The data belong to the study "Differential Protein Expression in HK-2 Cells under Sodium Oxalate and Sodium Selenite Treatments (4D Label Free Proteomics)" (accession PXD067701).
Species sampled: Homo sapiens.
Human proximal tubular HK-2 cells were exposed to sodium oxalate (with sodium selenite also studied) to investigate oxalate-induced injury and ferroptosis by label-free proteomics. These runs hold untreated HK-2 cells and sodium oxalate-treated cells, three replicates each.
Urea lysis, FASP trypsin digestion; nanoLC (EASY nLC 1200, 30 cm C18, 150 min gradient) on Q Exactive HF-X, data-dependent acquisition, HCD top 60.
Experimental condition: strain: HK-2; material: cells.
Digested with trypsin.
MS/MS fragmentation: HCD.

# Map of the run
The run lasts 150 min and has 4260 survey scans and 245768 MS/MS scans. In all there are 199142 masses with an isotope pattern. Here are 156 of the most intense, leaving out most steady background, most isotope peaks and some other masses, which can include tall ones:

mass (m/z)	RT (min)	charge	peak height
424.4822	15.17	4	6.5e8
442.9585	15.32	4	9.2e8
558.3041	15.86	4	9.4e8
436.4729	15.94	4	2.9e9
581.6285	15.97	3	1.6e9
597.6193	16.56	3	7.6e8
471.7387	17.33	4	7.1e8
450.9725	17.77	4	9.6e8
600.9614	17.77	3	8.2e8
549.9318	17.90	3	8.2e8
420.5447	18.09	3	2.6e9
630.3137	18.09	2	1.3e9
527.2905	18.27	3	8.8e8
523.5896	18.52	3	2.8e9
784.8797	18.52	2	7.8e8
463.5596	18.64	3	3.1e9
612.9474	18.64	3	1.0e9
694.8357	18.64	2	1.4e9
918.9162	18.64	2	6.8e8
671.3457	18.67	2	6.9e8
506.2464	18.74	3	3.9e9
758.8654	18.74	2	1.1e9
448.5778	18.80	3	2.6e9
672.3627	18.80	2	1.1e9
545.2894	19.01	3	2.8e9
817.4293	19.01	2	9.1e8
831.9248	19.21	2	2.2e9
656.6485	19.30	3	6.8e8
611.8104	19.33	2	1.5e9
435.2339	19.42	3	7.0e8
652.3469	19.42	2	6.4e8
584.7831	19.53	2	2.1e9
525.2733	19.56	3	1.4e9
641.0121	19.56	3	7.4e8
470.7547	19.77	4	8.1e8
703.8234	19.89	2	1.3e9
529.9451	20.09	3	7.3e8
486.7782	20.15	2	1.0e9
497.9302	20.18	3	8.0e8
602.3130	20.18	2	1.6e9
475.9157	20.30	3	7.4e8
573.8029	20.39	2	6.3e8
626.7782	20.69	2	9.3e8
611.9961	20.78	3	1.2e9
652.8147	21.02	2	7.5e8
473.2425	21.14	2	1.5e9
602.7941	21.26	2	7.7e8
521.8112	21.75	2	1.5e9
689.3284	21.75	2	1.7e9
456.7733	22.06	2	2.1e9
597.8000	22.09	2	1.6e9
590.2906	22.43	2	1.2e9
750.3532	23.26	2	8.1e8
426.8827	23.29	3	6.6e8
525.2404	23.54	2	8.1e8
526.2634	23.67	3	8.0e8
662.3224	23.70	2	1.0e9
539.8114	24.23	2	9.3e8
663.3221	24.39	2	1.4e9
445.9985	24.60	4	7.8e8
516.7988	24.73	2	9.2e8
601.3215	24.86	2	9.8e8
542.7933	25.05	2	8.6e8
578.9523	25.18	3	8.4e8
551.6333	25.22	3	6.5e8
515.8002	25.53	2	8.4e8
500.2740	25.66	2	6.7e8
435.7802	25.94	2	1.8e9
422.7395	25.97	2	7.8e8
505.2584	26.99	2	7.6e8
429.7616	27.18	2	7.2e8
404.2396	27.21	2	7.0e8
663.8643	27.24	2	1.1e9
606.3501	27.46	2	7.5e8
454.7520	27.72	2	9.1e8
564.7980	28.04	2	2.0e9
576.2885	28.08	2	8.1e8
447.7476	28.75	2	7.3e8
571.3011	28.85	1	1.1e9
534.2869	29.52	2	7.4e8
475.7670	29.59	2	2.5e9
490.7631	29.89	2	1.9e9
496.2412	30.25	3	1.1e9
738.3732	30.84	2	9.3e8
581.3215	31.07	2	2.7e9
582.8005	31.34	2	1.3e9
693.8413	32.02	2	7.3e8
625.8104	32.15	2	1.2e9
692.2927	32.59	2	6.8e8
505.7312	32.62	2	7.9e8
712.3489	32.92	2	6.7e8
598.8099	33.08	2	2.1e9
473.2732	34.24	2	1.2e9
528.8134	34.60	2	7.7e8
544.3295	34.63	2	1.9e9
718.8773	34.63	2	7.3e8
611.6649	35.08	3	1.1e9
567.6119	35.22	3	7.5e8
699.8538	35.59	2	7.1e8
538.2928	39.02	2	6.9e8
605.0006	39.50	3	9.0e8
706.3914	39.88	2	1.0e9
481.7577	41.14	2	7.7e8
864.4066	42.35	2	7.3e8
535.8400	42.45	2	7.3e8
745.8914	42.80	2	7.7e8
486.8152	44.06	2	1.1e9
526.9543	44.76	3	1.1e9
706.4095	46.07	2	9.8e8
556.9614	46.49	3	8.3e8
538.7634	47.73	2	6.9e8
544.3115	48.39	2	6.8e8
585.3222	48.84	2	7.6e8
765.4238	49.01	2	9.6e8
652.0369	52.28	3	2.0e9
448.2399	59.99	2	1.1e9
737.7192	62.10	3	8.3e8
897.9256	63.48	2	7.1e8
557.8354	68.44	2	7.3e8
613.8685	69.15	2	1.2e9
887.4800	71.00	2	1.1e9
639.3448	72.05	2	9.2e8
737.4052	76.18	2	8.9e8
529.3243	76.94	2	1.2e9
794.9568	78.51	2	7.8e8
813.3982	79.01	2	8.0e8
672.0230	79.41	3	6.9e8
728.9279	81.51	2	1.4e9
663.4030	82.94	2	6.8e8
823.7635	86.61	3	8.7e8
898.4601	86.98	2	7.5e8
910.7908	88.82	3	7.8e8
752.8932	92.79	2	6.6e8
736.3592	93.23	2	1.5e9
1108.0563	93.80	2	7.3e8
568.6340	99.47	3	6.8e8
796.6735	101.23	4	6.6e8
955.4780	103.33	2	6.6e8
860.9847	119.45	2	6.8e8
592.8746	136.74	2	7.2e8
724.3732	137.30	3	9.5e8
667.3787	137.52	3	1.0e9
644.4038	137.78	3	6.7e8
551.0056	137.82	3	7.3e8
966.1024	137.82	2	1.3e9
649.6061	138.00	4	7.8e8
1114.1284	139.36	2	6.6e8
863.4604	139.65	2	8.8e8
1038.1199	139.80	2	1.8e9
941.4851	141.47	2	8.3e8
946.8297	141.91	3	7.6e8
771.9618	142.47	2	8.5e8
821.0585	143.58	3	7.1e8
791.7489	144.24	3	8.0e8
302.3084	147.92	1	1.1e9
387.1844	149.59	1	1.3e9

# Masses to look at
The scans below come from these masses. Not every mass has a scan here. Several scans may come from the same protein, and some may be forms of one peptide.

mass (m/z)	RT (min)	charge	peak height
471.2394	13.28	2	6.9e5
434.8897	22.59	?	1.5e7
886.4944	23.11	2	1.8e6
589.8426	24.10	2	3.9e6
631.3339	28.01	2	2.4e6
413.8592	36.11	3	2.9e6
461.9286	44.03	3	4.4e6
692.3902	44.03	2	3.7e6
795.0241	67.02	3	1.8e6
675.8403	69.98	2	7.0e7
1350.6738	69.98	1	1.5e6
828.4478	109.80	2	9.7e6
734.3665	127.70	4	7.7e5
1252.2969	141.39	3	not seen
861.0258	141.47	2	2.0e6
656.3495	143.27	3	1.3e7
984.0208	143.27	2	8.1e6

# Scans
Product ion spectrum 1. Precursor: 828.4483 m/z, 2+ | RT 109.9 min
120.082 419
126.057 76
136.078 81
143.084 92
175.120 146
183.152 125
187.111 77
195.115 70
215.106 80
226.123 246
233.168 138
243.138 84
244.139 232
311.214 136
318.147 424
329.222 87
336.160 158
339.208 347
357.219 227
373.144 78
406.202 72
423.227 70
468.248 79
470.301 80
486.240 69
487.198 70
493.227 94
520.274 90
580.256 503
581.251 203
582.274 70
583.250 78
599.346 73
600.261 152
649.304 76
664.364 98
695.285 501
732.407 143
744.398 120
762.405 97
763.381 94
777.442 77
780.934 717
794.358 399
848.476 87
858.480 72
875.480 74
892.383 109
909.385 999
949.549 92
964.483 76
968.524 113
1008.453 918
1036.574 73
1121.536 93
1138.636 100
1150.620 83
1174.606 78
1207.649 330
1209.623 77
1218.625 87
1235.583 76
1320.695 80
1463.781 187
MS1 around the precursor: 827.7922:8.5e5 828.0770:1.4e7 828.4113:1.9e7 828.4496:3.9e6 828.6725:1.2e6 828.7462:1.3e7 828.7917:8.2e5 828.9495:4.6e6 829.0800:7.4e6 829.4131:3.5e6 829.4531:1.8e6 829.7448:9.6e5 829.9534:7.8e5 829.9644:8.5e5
Proposed sequence: STFIGNSTAIQELFK [0.98]
From: Tubulin beta-3 chain (TUBB3, Q13509) (or a close relative)
Marked peaks: 120.08 (F immonium); 318.15 (b3-H2O); 336.16 (b3); 664.36 (y5); 777.44 (y6); 848.48 (y7); 949.55 (y8); 1036.57 (y9); 1150.62 (y10); 1207.65 (y11); 1320.70 (y12)

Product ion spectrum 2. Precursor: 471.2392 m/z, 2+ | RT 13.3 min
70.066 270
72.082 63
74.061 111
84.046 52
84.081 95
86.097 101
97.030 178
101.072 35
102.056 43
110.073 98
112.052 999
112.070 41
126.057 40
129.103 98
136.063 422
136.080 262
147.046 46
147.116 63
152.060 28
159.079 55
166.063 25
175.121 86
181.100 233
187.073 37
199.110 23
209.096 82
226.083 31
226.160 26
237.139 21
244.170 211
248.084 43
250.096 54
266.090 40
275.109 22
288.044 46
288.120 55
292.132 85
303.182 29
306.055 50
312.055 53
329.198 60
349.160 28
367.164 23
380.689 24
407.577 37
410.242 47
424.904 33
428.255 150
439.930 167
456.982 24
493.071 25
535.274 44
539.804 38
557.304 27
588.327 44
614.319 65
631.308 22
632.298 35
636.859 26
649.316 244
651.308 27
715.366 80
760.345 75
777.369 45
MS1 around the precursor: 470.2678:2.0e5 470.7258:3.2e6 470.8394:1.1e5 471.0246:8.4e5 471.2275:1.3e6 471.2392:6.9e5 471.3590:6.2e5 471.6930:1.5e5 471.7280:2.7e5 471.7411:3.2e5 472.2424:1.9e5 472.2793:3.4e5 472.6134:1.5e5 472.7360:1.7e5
Proposed sequence: EPTGEPSPK [0.99]
From: High mobility group protein HMGI-C (HMGA2, P52926)
Marked peaks: 70.07 (P immonium); 74.06 (T immonium); 84.05 (E-H2O immonium); 84.08 (K-NH3 immonium); 102.06 (a1); 129.10 (y1-H2O); 147.12 (y1); 199.11 (a2); 209.10 (b2-H2O); 226.16 (y2-H2O); 244.17 (y2); 367.16 (b4-H2O); 410.24 (y4-H2O); 428.26 (y4); 557.30 (y5); 614.32 (y6); 715.37 (y7)

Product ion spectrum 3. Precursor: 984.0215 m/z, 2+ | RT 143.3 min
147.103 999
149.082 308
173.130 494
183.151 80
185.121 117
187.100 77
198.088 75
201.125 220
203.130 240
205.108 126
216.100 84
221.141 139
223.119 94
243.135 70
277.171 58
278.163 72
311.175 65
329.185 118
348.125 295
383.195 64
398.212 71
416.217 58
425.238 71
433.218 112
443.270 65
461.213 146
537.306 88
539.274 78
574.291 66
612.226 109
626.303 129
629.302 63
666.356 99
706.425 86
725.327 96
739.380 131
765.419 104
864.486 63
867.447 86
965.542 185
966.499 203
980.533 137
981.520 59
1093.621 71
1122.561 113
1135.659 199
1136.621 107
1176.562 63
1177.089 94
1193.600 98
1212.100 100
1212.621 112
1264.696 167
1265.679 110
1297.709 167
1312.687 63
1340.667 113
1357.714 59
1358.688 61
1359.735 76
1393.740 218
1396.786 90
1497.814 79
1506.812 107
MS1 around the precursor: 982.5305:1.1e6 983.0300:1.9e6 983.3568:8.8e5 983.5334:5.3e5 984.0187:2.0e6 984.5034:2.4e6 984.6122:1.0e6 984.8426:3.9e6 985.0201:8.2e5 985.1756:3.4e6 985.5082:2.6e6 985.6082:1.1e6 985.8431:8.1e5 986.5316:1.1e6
Proposed sequence: MTDLLEEGITVVENIYK [0.99]
From: Syntaxin-binding protein 3 (STXBP3, O00186)
Marked peaks: 348.13 (b3); 433.22 (a4); 461.21 (b4); 537.31 (y4); 574.29 (b5); 666.36 (y5); 765.42 (y6); 864.49 (y7); 965.54 (y8); 1135.66 (y10); 1264.70 (y11); 1393.74 (y12); 1506.81 (y13)
Likely interfering peptide: TVQSLAC[+57.0215]LEEADHTVGFILQLSNFMK/3 at m/z 984.51, with 201.13 (b2); 329.19 (b3); 416.22 (b4); 626.30 (y5); 867.45 (y7); 980.53 (y8); 1093.62 (y9); 1297.71 (y11)

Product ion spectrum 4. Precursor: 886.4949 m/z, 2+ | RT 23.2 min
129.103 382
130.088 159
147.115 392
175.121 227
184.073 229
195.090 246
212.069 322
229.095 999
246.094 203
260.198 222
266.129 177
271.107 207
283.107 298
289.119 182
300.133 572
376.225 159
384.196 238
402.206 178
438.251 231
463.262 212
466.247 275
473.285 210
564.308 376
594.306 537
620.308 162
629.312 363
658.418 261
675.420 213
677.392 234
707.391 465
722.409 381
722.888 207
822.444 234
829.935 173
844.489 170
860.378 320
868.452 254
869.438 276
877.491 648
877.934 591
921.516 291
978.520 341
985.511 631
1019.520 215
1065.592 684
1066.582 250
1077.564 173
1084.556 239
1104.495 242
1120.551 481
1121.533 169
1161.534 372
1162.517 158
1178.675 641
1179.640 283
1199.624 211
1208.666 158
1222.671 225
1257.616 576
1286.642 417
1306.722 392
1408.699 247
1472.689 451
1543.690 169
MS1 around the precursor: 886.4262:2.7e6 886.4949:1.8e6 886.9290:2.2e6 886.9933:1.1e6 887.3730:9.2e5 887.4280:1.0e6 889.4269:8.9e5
Proposed sequence: ISQHQISTSIITSTQK [0.99]
From: NADH-ubiquinone oxidoreductase chain 5 (MT-ND5, P03915)
Marked peaks: 129.10 (y1-H2O); 130.09 (y1-NH3); 147.12 (y1); 376.23 (y3); 438.25 (a4); 463.26 (y4); 466.25 (b4); 564.31 (y5); 594.31 (b5); 677.39 (y6); 707.39 (b6); 722.41 (y13^2); 877.49 (precursor-H2O^2); 1065.59 (y10); 1178.68 (y11); 1208.67 (b11); 1306.72 (y12)

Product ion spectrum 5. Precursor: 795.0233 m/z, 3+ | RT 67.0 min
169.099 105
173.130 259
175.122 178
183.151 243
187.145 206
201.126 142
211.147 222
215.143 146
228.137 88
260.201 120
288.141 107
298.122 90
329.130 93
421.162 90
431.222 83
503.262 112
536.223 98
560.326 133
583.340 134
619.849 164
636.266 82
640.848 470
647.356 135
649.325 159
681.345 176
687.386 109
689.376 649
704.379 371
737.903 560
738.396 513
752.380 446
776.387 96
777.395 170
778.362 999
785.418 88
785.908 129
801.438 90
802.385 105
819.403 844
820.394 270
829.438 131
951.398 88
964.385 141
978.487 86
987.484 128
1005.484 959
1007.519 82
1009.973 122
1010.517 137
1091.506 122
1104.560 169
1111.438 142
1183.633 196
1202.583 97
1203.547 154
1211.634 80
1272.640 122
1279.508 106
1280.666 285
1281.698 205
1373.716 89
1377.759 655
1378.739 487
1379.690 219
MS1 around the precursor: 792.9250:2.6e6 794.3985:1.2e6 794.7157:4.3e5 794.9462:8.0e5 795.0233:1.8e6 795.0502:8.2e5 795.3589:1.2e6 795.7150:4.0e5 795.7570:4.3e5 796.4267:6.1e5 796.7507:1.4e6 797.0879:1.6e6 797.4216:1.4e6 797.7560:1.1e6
Proposed sequence: EWPYC[+57.0215]SQC[+57.0215]PAVWN[+0.9840]GSGAVSAR [0.90]
From: Syntaxin-binding protein 3 (STXBP3, O00186)
Marked peaks: 175.12 (y1); 228.14 (int. GAV); 288.14 (a2); 298.12 (b2-H2O); 329.13 (int. C[+57.0215]PA); 421.16 (int. PYC[+57.0215]); 560.33 (y6); 647.36 (y7); 704.38 (y8); 802.39 (y9-NH3); 819.40 (y9); 987.48 (y10-H2O); 1005.48 (y10); 1104.56 (y11); 1272.64 (y13); 1279.51 (b10)

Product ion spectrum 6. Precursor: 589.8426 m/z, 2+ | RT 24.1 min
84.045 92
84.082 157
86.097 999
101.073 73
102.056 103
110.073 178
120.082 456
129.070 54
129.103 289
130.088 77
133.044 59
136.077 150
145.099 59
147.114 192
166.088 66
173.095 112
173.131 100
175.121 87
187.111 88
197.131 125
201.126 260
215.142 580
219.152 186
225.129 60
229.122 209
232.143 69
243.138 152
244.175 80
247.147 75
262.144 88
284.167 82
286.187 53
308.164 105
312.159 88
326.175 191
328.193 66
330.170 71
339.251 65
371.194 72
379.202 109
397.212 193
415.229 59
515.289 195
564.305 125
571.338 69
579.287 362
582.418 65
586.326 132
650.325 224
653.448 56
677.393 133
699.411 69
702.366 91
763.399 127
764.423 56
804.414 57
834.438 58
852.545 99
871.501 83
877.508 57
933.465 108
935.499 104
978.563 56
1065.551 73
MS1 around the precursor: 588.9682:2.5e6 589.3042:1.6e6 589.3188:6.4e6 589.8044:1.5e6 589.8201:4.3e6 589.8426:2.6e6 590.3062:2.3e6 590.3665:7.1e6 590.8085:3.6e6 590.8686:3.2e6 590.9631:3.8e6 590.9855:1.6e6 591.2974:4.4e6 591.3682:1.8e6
Against scan 4, this peptide measures about 593.30 Da lighter. Recurring here: scan 4's y1, y5 and y6.
Proposed sequence: ISTSIITSTQK [0.85]; or none of these [0.15]
From: NADH-ubiquinone oxidoreductase chain 5 (MT-ND5, P03915)
Marked peaks: 84.05 (Q-NH3 immonium); 84.08 (K-NH3 immonium); 86.10 (L/I immonium); 101.07 (Q immonium); 129.10 (y1-H2O); 130.09 (y1-NH3); 147.11 (y1); 173.13 (a2); 201.13 (b2); 284.17 (b3-H2O); 371.19 (b4-H2O); 564.31 (y5); 677.39 (y6); 877.51 (y8); 978.56 (y9)

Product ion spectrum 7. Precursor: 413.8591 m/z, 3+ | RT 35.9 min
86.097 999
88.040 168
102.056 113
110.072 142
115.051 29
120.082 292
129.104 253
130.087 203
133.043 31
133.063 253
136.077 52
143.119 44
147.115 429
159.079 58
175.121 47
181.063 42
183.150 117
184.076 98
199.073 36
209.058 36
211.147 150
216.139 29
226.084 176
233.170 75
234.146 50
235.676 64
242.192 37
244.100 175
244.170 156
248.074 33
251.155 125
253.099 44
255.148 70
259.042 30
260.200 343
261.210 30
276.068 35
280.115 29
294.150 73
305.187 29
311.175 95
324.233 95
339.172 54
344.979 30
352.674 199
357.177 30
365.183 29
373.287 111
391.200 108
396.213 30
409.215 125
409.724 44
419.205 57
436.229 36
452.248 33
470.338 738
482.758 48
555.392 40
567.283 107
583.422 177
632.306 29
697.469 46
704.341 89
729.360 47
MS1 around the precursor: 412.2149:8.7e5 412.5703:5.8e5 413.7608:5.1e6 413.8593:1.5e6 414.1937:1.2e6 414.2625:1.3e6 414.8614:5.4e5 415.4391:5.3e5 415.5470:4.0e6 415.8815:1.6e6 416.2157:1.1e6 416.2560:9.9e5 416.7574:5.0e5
Proposed sequence: DC[+57.0215]FLHDFASK [0.99]
From: Syntaxin-binding protein 3 (STXBP3, O00186)
Marked peaks: 86.10 (L/I immonium); 88.04 (a1); 110.07 (H immonium); 120.08 (F immonium); 129.10 (y1-H2O); 130.09 (y1-NH3); 133.04 (C(cam) immonium); 147.12 (y1); 216.14 (y2-H2O); 234.15 (y2); 248.07 (a2); 276.07 (b2); 305.19 (y3); 352.67 (y6^2); 409.22 (y7^2); 452.25 (y4); 482.76 (y8^2); 567.28 (y5); 704.34 (y6)

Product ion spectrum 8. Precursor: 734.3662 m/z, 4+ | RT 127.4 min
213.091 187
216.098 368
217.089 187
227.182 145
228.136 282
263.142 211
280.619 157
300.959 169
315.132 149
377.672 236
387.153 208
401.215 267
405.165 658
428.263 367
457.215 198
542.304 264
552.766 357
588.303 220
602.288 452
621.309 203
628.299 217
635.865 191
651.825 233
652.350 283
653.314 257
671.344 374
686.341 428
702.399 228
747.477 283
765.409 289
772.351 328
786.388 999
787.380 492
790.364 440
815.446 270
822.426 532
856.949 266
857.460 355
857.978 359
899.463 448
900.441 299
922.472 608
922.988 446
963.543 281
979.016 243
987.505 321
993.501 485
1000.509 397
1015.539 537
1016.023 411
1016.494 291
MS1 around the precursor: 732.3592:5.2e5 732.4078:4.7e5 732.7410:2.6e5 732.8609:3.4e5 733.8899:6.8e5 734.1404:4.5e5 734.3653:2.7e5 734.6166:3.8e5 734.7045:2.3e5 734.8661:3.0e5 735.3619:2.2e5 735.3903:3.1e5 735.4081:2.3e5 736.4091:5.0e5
Proposed sequence: GKDAIMETMADQIVTVC[+57.0215]ATLDENPGVR [0.90]
From: Syntaxin-binding protein 3 (STXBP3, O00186)
Marked peaks: 263.14 (y5-NH3^2); 315.13 (int. ADQ); 428.26 (y4); 542.30 (y5); 671.34 (y6); 822.43 (y15^2); 899.46 (y8); 1000.51 (y9)

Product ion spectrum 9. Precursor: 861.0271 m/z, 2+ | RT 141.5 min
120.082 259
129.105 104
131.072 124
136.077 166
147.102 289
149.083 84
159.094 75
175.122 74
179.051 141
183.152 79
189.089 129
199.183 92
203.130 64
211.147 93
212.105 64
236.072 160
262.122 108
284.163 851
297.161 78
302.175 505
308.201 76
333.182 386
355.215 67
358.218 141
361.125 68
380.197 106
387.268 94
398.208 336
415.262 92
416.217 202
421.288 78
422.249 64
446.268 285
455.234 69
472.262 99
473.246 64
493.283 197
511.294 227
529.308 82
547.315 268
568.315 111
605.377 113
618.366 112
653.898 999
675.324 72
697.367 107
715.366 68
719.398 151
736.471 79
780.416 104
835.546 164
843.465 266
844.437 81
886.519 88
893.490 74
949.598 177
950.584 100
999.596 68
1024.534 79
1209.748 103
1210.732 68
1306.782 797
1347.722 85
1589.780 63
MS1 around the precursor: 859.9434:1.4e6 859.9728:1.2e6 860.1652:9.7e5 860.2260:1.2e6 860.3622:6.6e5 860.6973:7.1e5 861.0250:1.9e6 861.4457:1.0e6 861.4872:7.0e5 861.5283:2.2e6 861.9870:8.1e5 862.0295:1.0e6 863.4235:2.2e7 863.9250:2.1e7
Proposed sequence: TSLIPPILTTLVNPNK [0.90]
From: NADH-ubiquinone oxidoreductase chain 5 (MT-ND5, P03915)
Marked peaks: 129.11 (y1-H2O); 189.09 (b2); 284.16 (b3-H2O); 302.18 (b3); 308.20 (int. IPP); 387.27 (a4); 415.26 (b4); 421.29 (int. LIPP); 455.23 (y4-NH3); 472.26 (y4); 605.38 (y11^2); 653.90 (y12^2); 835.55 (b8); 999.60 (y9); 1306.78 (y12)

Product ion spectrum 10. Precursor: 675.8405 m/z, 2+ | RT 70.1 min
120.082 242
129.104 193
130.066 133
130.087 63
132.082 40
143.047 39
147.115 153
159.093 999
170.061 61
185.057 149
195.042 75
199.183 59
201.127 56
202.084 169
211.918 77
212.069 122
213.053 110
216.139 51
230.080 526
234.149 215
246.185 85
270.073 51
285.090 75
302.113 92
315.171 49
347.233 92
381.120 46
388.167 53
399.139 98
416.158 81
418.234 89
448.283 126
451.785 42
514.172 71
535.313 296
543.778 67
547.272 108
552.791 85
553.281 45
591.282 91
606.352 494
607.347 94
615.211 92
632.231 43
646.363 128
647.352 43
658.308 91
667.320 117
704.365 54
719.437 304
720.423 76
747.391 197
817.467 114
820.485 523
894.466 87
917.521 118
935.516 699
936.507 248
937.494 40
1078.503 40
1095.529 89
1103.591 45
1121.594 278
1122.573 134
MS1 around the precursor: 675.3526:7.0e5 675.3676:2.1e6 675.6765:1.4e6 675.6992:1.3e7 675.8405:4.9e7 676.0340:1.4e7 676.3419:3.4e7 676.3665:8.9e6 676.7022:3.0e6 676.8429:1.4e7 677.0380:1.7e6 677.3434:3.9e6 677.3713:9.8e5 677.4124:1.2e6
Proposed sequence: DNWDTLASTLSK [0.99]
From: Apolipoprotein A-I (APOA1, P15497, Bos taurus), a common contaminant
Marked peaks: 129.10 (y1-H2O); 130.09 (y1-NH3); 147.12 (y1); 159.09 (W immonium); 201.13 (int. LS); 202.08 (a2); 212.07 (b2-H2O); 213.05 (b2-NH3); 216.14 (y2-H2O); 230.08 (b2); 234.15 (y2); 347.23 (y3); 388.17 (a3); 399.14 (b3-NH3); 416.16 (b3); 448.28 (y4); 535.31 (y5); 552.79 (y10-NH3^2); 606.35 (y6); 615.21 (b5-NH3); 667.32 (precursor-NH3^2); 719.44 (y7); 820.49 (y8); 935.52 (y9); 1103.59 (y10-H2O); 1121.59 (y10)

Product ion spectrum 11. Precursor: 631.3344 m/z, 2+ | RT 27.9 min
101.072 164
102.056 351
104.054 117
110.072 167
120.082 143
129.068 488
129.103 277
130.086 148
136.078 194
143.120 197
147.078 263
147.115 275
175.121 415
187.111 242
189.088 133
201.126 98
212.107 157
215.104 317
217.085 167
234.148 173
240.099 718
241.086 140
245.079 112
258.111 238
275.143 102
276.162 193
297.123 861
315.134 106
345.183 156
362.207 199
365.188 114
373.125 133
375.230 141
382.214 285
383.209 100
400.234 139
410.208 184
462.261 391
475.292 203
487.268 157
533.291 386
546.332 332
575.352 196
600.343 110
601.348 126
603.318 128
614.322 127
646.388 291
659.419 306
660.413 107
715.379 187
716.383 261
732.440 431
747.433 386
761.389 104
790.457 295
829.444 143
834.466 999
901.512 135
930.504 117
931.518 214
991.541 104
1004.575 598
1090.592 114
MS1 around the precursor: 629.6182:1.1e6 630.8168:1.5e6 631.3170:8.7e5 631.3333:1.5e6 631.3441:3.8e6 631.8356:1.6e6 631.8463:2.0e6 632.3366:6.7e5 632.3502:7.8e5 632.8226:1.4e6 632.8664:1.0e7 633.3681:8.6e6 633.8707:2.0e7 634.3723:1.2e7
Proposed sequence: VDEQMLAIQSK [0.99]
From: Tubulin beta-3 chain (TUBB3, Q13509) (or a close relative)
Marked peaks: 101.07 (Q immonium); 102.06 (E immonium); 104.05 (M immonium); 129.10 (y1-H2O); 130.09 (y1-NH3); 147.12 (y1); 187.11 (a2); 215.10 (b2); 234.15 (y2); 345.18 (y3-NH3); 362.21 (y3); 475.29 (y4); 546.33 (y5); 659.42 (y6); 790.46 (y7)

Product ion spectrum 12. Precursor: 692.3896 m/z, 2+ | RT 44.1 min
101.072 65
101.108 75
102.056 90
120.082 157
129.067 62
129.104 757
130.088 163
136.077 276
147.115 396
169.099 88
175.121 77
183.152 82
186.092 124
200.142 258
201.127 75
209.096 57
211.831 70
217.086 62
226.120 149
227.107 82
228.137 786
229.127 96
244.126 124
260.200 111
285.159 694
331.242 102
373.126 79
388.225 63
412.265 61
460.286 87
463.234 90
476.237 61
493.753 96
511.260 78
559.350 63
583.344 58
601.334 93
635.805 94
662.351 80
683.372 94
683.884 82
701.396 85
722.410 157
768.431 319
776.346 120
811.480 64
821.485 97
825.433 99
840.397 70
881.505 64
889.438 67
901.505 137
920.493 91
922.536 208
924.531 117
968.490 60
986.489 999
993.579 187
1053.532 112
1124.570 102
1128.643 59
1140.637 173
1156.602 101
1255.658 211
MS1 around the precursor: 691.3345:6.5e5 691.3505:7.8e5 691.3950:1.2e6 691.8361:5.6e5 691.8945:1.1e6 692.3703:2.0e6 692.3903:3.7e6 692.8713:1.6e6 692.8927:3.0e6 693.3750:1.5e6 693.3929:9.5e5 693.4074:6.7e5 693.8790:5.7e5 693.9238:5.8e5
Proposed sequence: KDFATVYVEAIK [0.99]
From: Apolipoprotein A-I (APOA1, P15497, Bos taurus), a common contaminant
Marked peaks: 101.11 (a1); 102.06 (E immonium); 120.08 (F immonium); 129.10 (y1-H2O); 130.09 (y1-NH3); 136.08 (Y immonium); 147.12 (y1); 226.12 (b2-H2O); 227.11 (b2-NH3); 244.13 (b2); 260.20 (y2); 331.24 (y3); 460.29 (y4); 559.35 (y5); 662.35 (b6); 683.37 (precursor-H2O^2); 683.88 (precursor-NH3^2); 722.41 (y6); 821.49 (y7); 825.43 (b7); 922.54 (y8); 993.58 (y9); 1053.53 (b9); 1124.57 (b10); 1140.64 (y10); 1255.66 (y11)

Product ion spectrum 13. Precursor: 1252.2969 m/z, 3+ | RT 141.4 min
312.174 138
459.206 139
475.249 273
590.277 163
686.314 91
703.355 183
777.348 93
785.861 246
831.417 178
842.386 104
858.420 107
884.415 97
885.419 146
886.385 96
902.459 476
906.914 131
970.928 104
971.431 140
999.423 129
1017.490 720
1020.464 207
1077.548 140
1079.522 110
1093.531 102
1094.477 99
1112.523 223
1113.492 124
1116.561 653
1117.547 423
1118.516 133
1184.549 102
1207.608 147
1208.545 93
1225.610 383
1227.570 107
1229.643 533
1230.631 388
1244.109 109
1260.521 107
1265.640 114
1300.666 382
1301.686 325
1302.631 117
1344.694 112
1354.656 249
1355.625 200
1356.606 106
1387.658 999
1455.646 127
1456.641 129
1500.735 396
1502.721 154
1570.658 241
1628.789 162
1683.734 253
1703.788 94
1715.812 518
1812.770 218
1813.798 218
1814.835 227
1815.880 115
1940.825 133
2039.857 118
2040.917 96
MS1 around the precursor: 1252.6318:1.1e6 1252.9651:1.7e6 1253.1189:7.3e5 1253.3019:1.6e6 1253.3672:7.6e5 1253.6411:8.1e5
Proposed sequence: EVAETSMHNLLETDIEQVSQLSALVDAQLDYHR [0.99]
From: Endophilin-A2 (SH3GL1, Q99961)
Marked peaks: 312.17 (y2); 475.25 (y3); 590.28 (y4); 686.31 (y5-NH3); 703.36 (y5); 777.35 (b14-NH3^2); 785.86 (b14^2); 831.42 (y6); 842.39 (b15^2); 885.42 (y7-NH3); 902.46 (y7); 906.91 (b16^2); 971.43 (a9); 999.42 (b9); 1017.49 (y8); 1020.46 (b18^2); 1094.48 (b10-H2O); 1112.52 (b10); 1116.56 (y9); 1184.55 (b21^2); 1207.61 (b11-H2O); 1208.55 (b11-NH3); 1225.61 (b11); 1229.64 (y10); 1265.64 (y22^2); 1300.67 (y11); 1354.66 (b12)

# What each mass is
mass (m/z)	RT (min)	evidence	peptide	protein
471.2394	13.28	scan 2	EPTGEPSPK	HMGA2
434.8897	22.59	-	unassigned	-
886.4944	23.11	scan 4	ISQHQISTSIITSTQK	MT-ND5
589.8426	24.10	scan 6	ISTSIITSTQK	MT-ND5
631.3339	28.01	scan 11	VDEQMLAIQSK	TUBB3 (or a close relative)
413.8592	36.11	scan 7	DC[+57.0215]FLHDFASK	STXBP3
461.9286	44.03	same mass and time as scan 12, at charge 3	KDFATVYVEAIK	APOA1 of Bos taurus, a contaminant
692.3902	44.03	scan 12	KDFATVYVEAIK	APOA1 of Bos taurus, a contaminant
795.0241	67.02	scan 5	EWPYC[+57.0215]SQC[+57.0215]PAVWN[+0.9840]GSGAVSAR	STXBP3
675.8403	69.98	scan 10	DNWDTLASTLSK	APOA1 of Bos taurus, a contaminant
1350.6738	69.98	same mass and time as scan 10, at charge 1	DNWDTLASTLSK	APOA1 of Bos taurus, a contaminant
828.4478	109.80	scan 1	STFIGNSTAIQELFK	TUBB3 (or a close relative)
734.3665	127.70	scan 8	GKDAIMETMADQIVTVC[+57.0215]ATLDENPGVR	STXBP3
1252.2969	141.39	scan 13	EVAETSMHNLLETDIEQVSQLSALVDAQLDYHR	SH3GL1
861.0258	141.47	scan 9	TSLIPPILTTLVNPNK	MT-ND5
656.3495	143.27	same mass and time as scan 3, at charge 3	MTDLLEEGITVVENIYK	STXBP3
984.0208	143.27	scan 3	MTDLLEEGITVVENIYK	STXBP3

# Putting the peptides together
- Scans 1 and 11: 2 peptides of Tubulin beta-3 chain (TUBB3, Q13509). These scans cover residues 326-336 and 365-379 of its 450 residues. Each could also come from a close relative.
- Scans 3, 5, 7 and 8: 4 peptides of Syntaxin-binding protein 3 (STXBP3, O00186). These scans cover residues 51-67, 89-98, 169-195 and 494-514 of its 592 residues.
- Scans 4, 6 and 9: 3 peptides of NADH-ubiquinone oxidoreductase chain 5 (MT-ND5, P03915). These scans cover residues 13-28 and 566-581 of its 603 residues.
- Scans 10 and 12: 2 peptides of Apolipoprotein A-I (APOA1, P15497, Bos taurus), a common contaminant. These scans cover residues 35-46 and 71-82 of its 265 residues.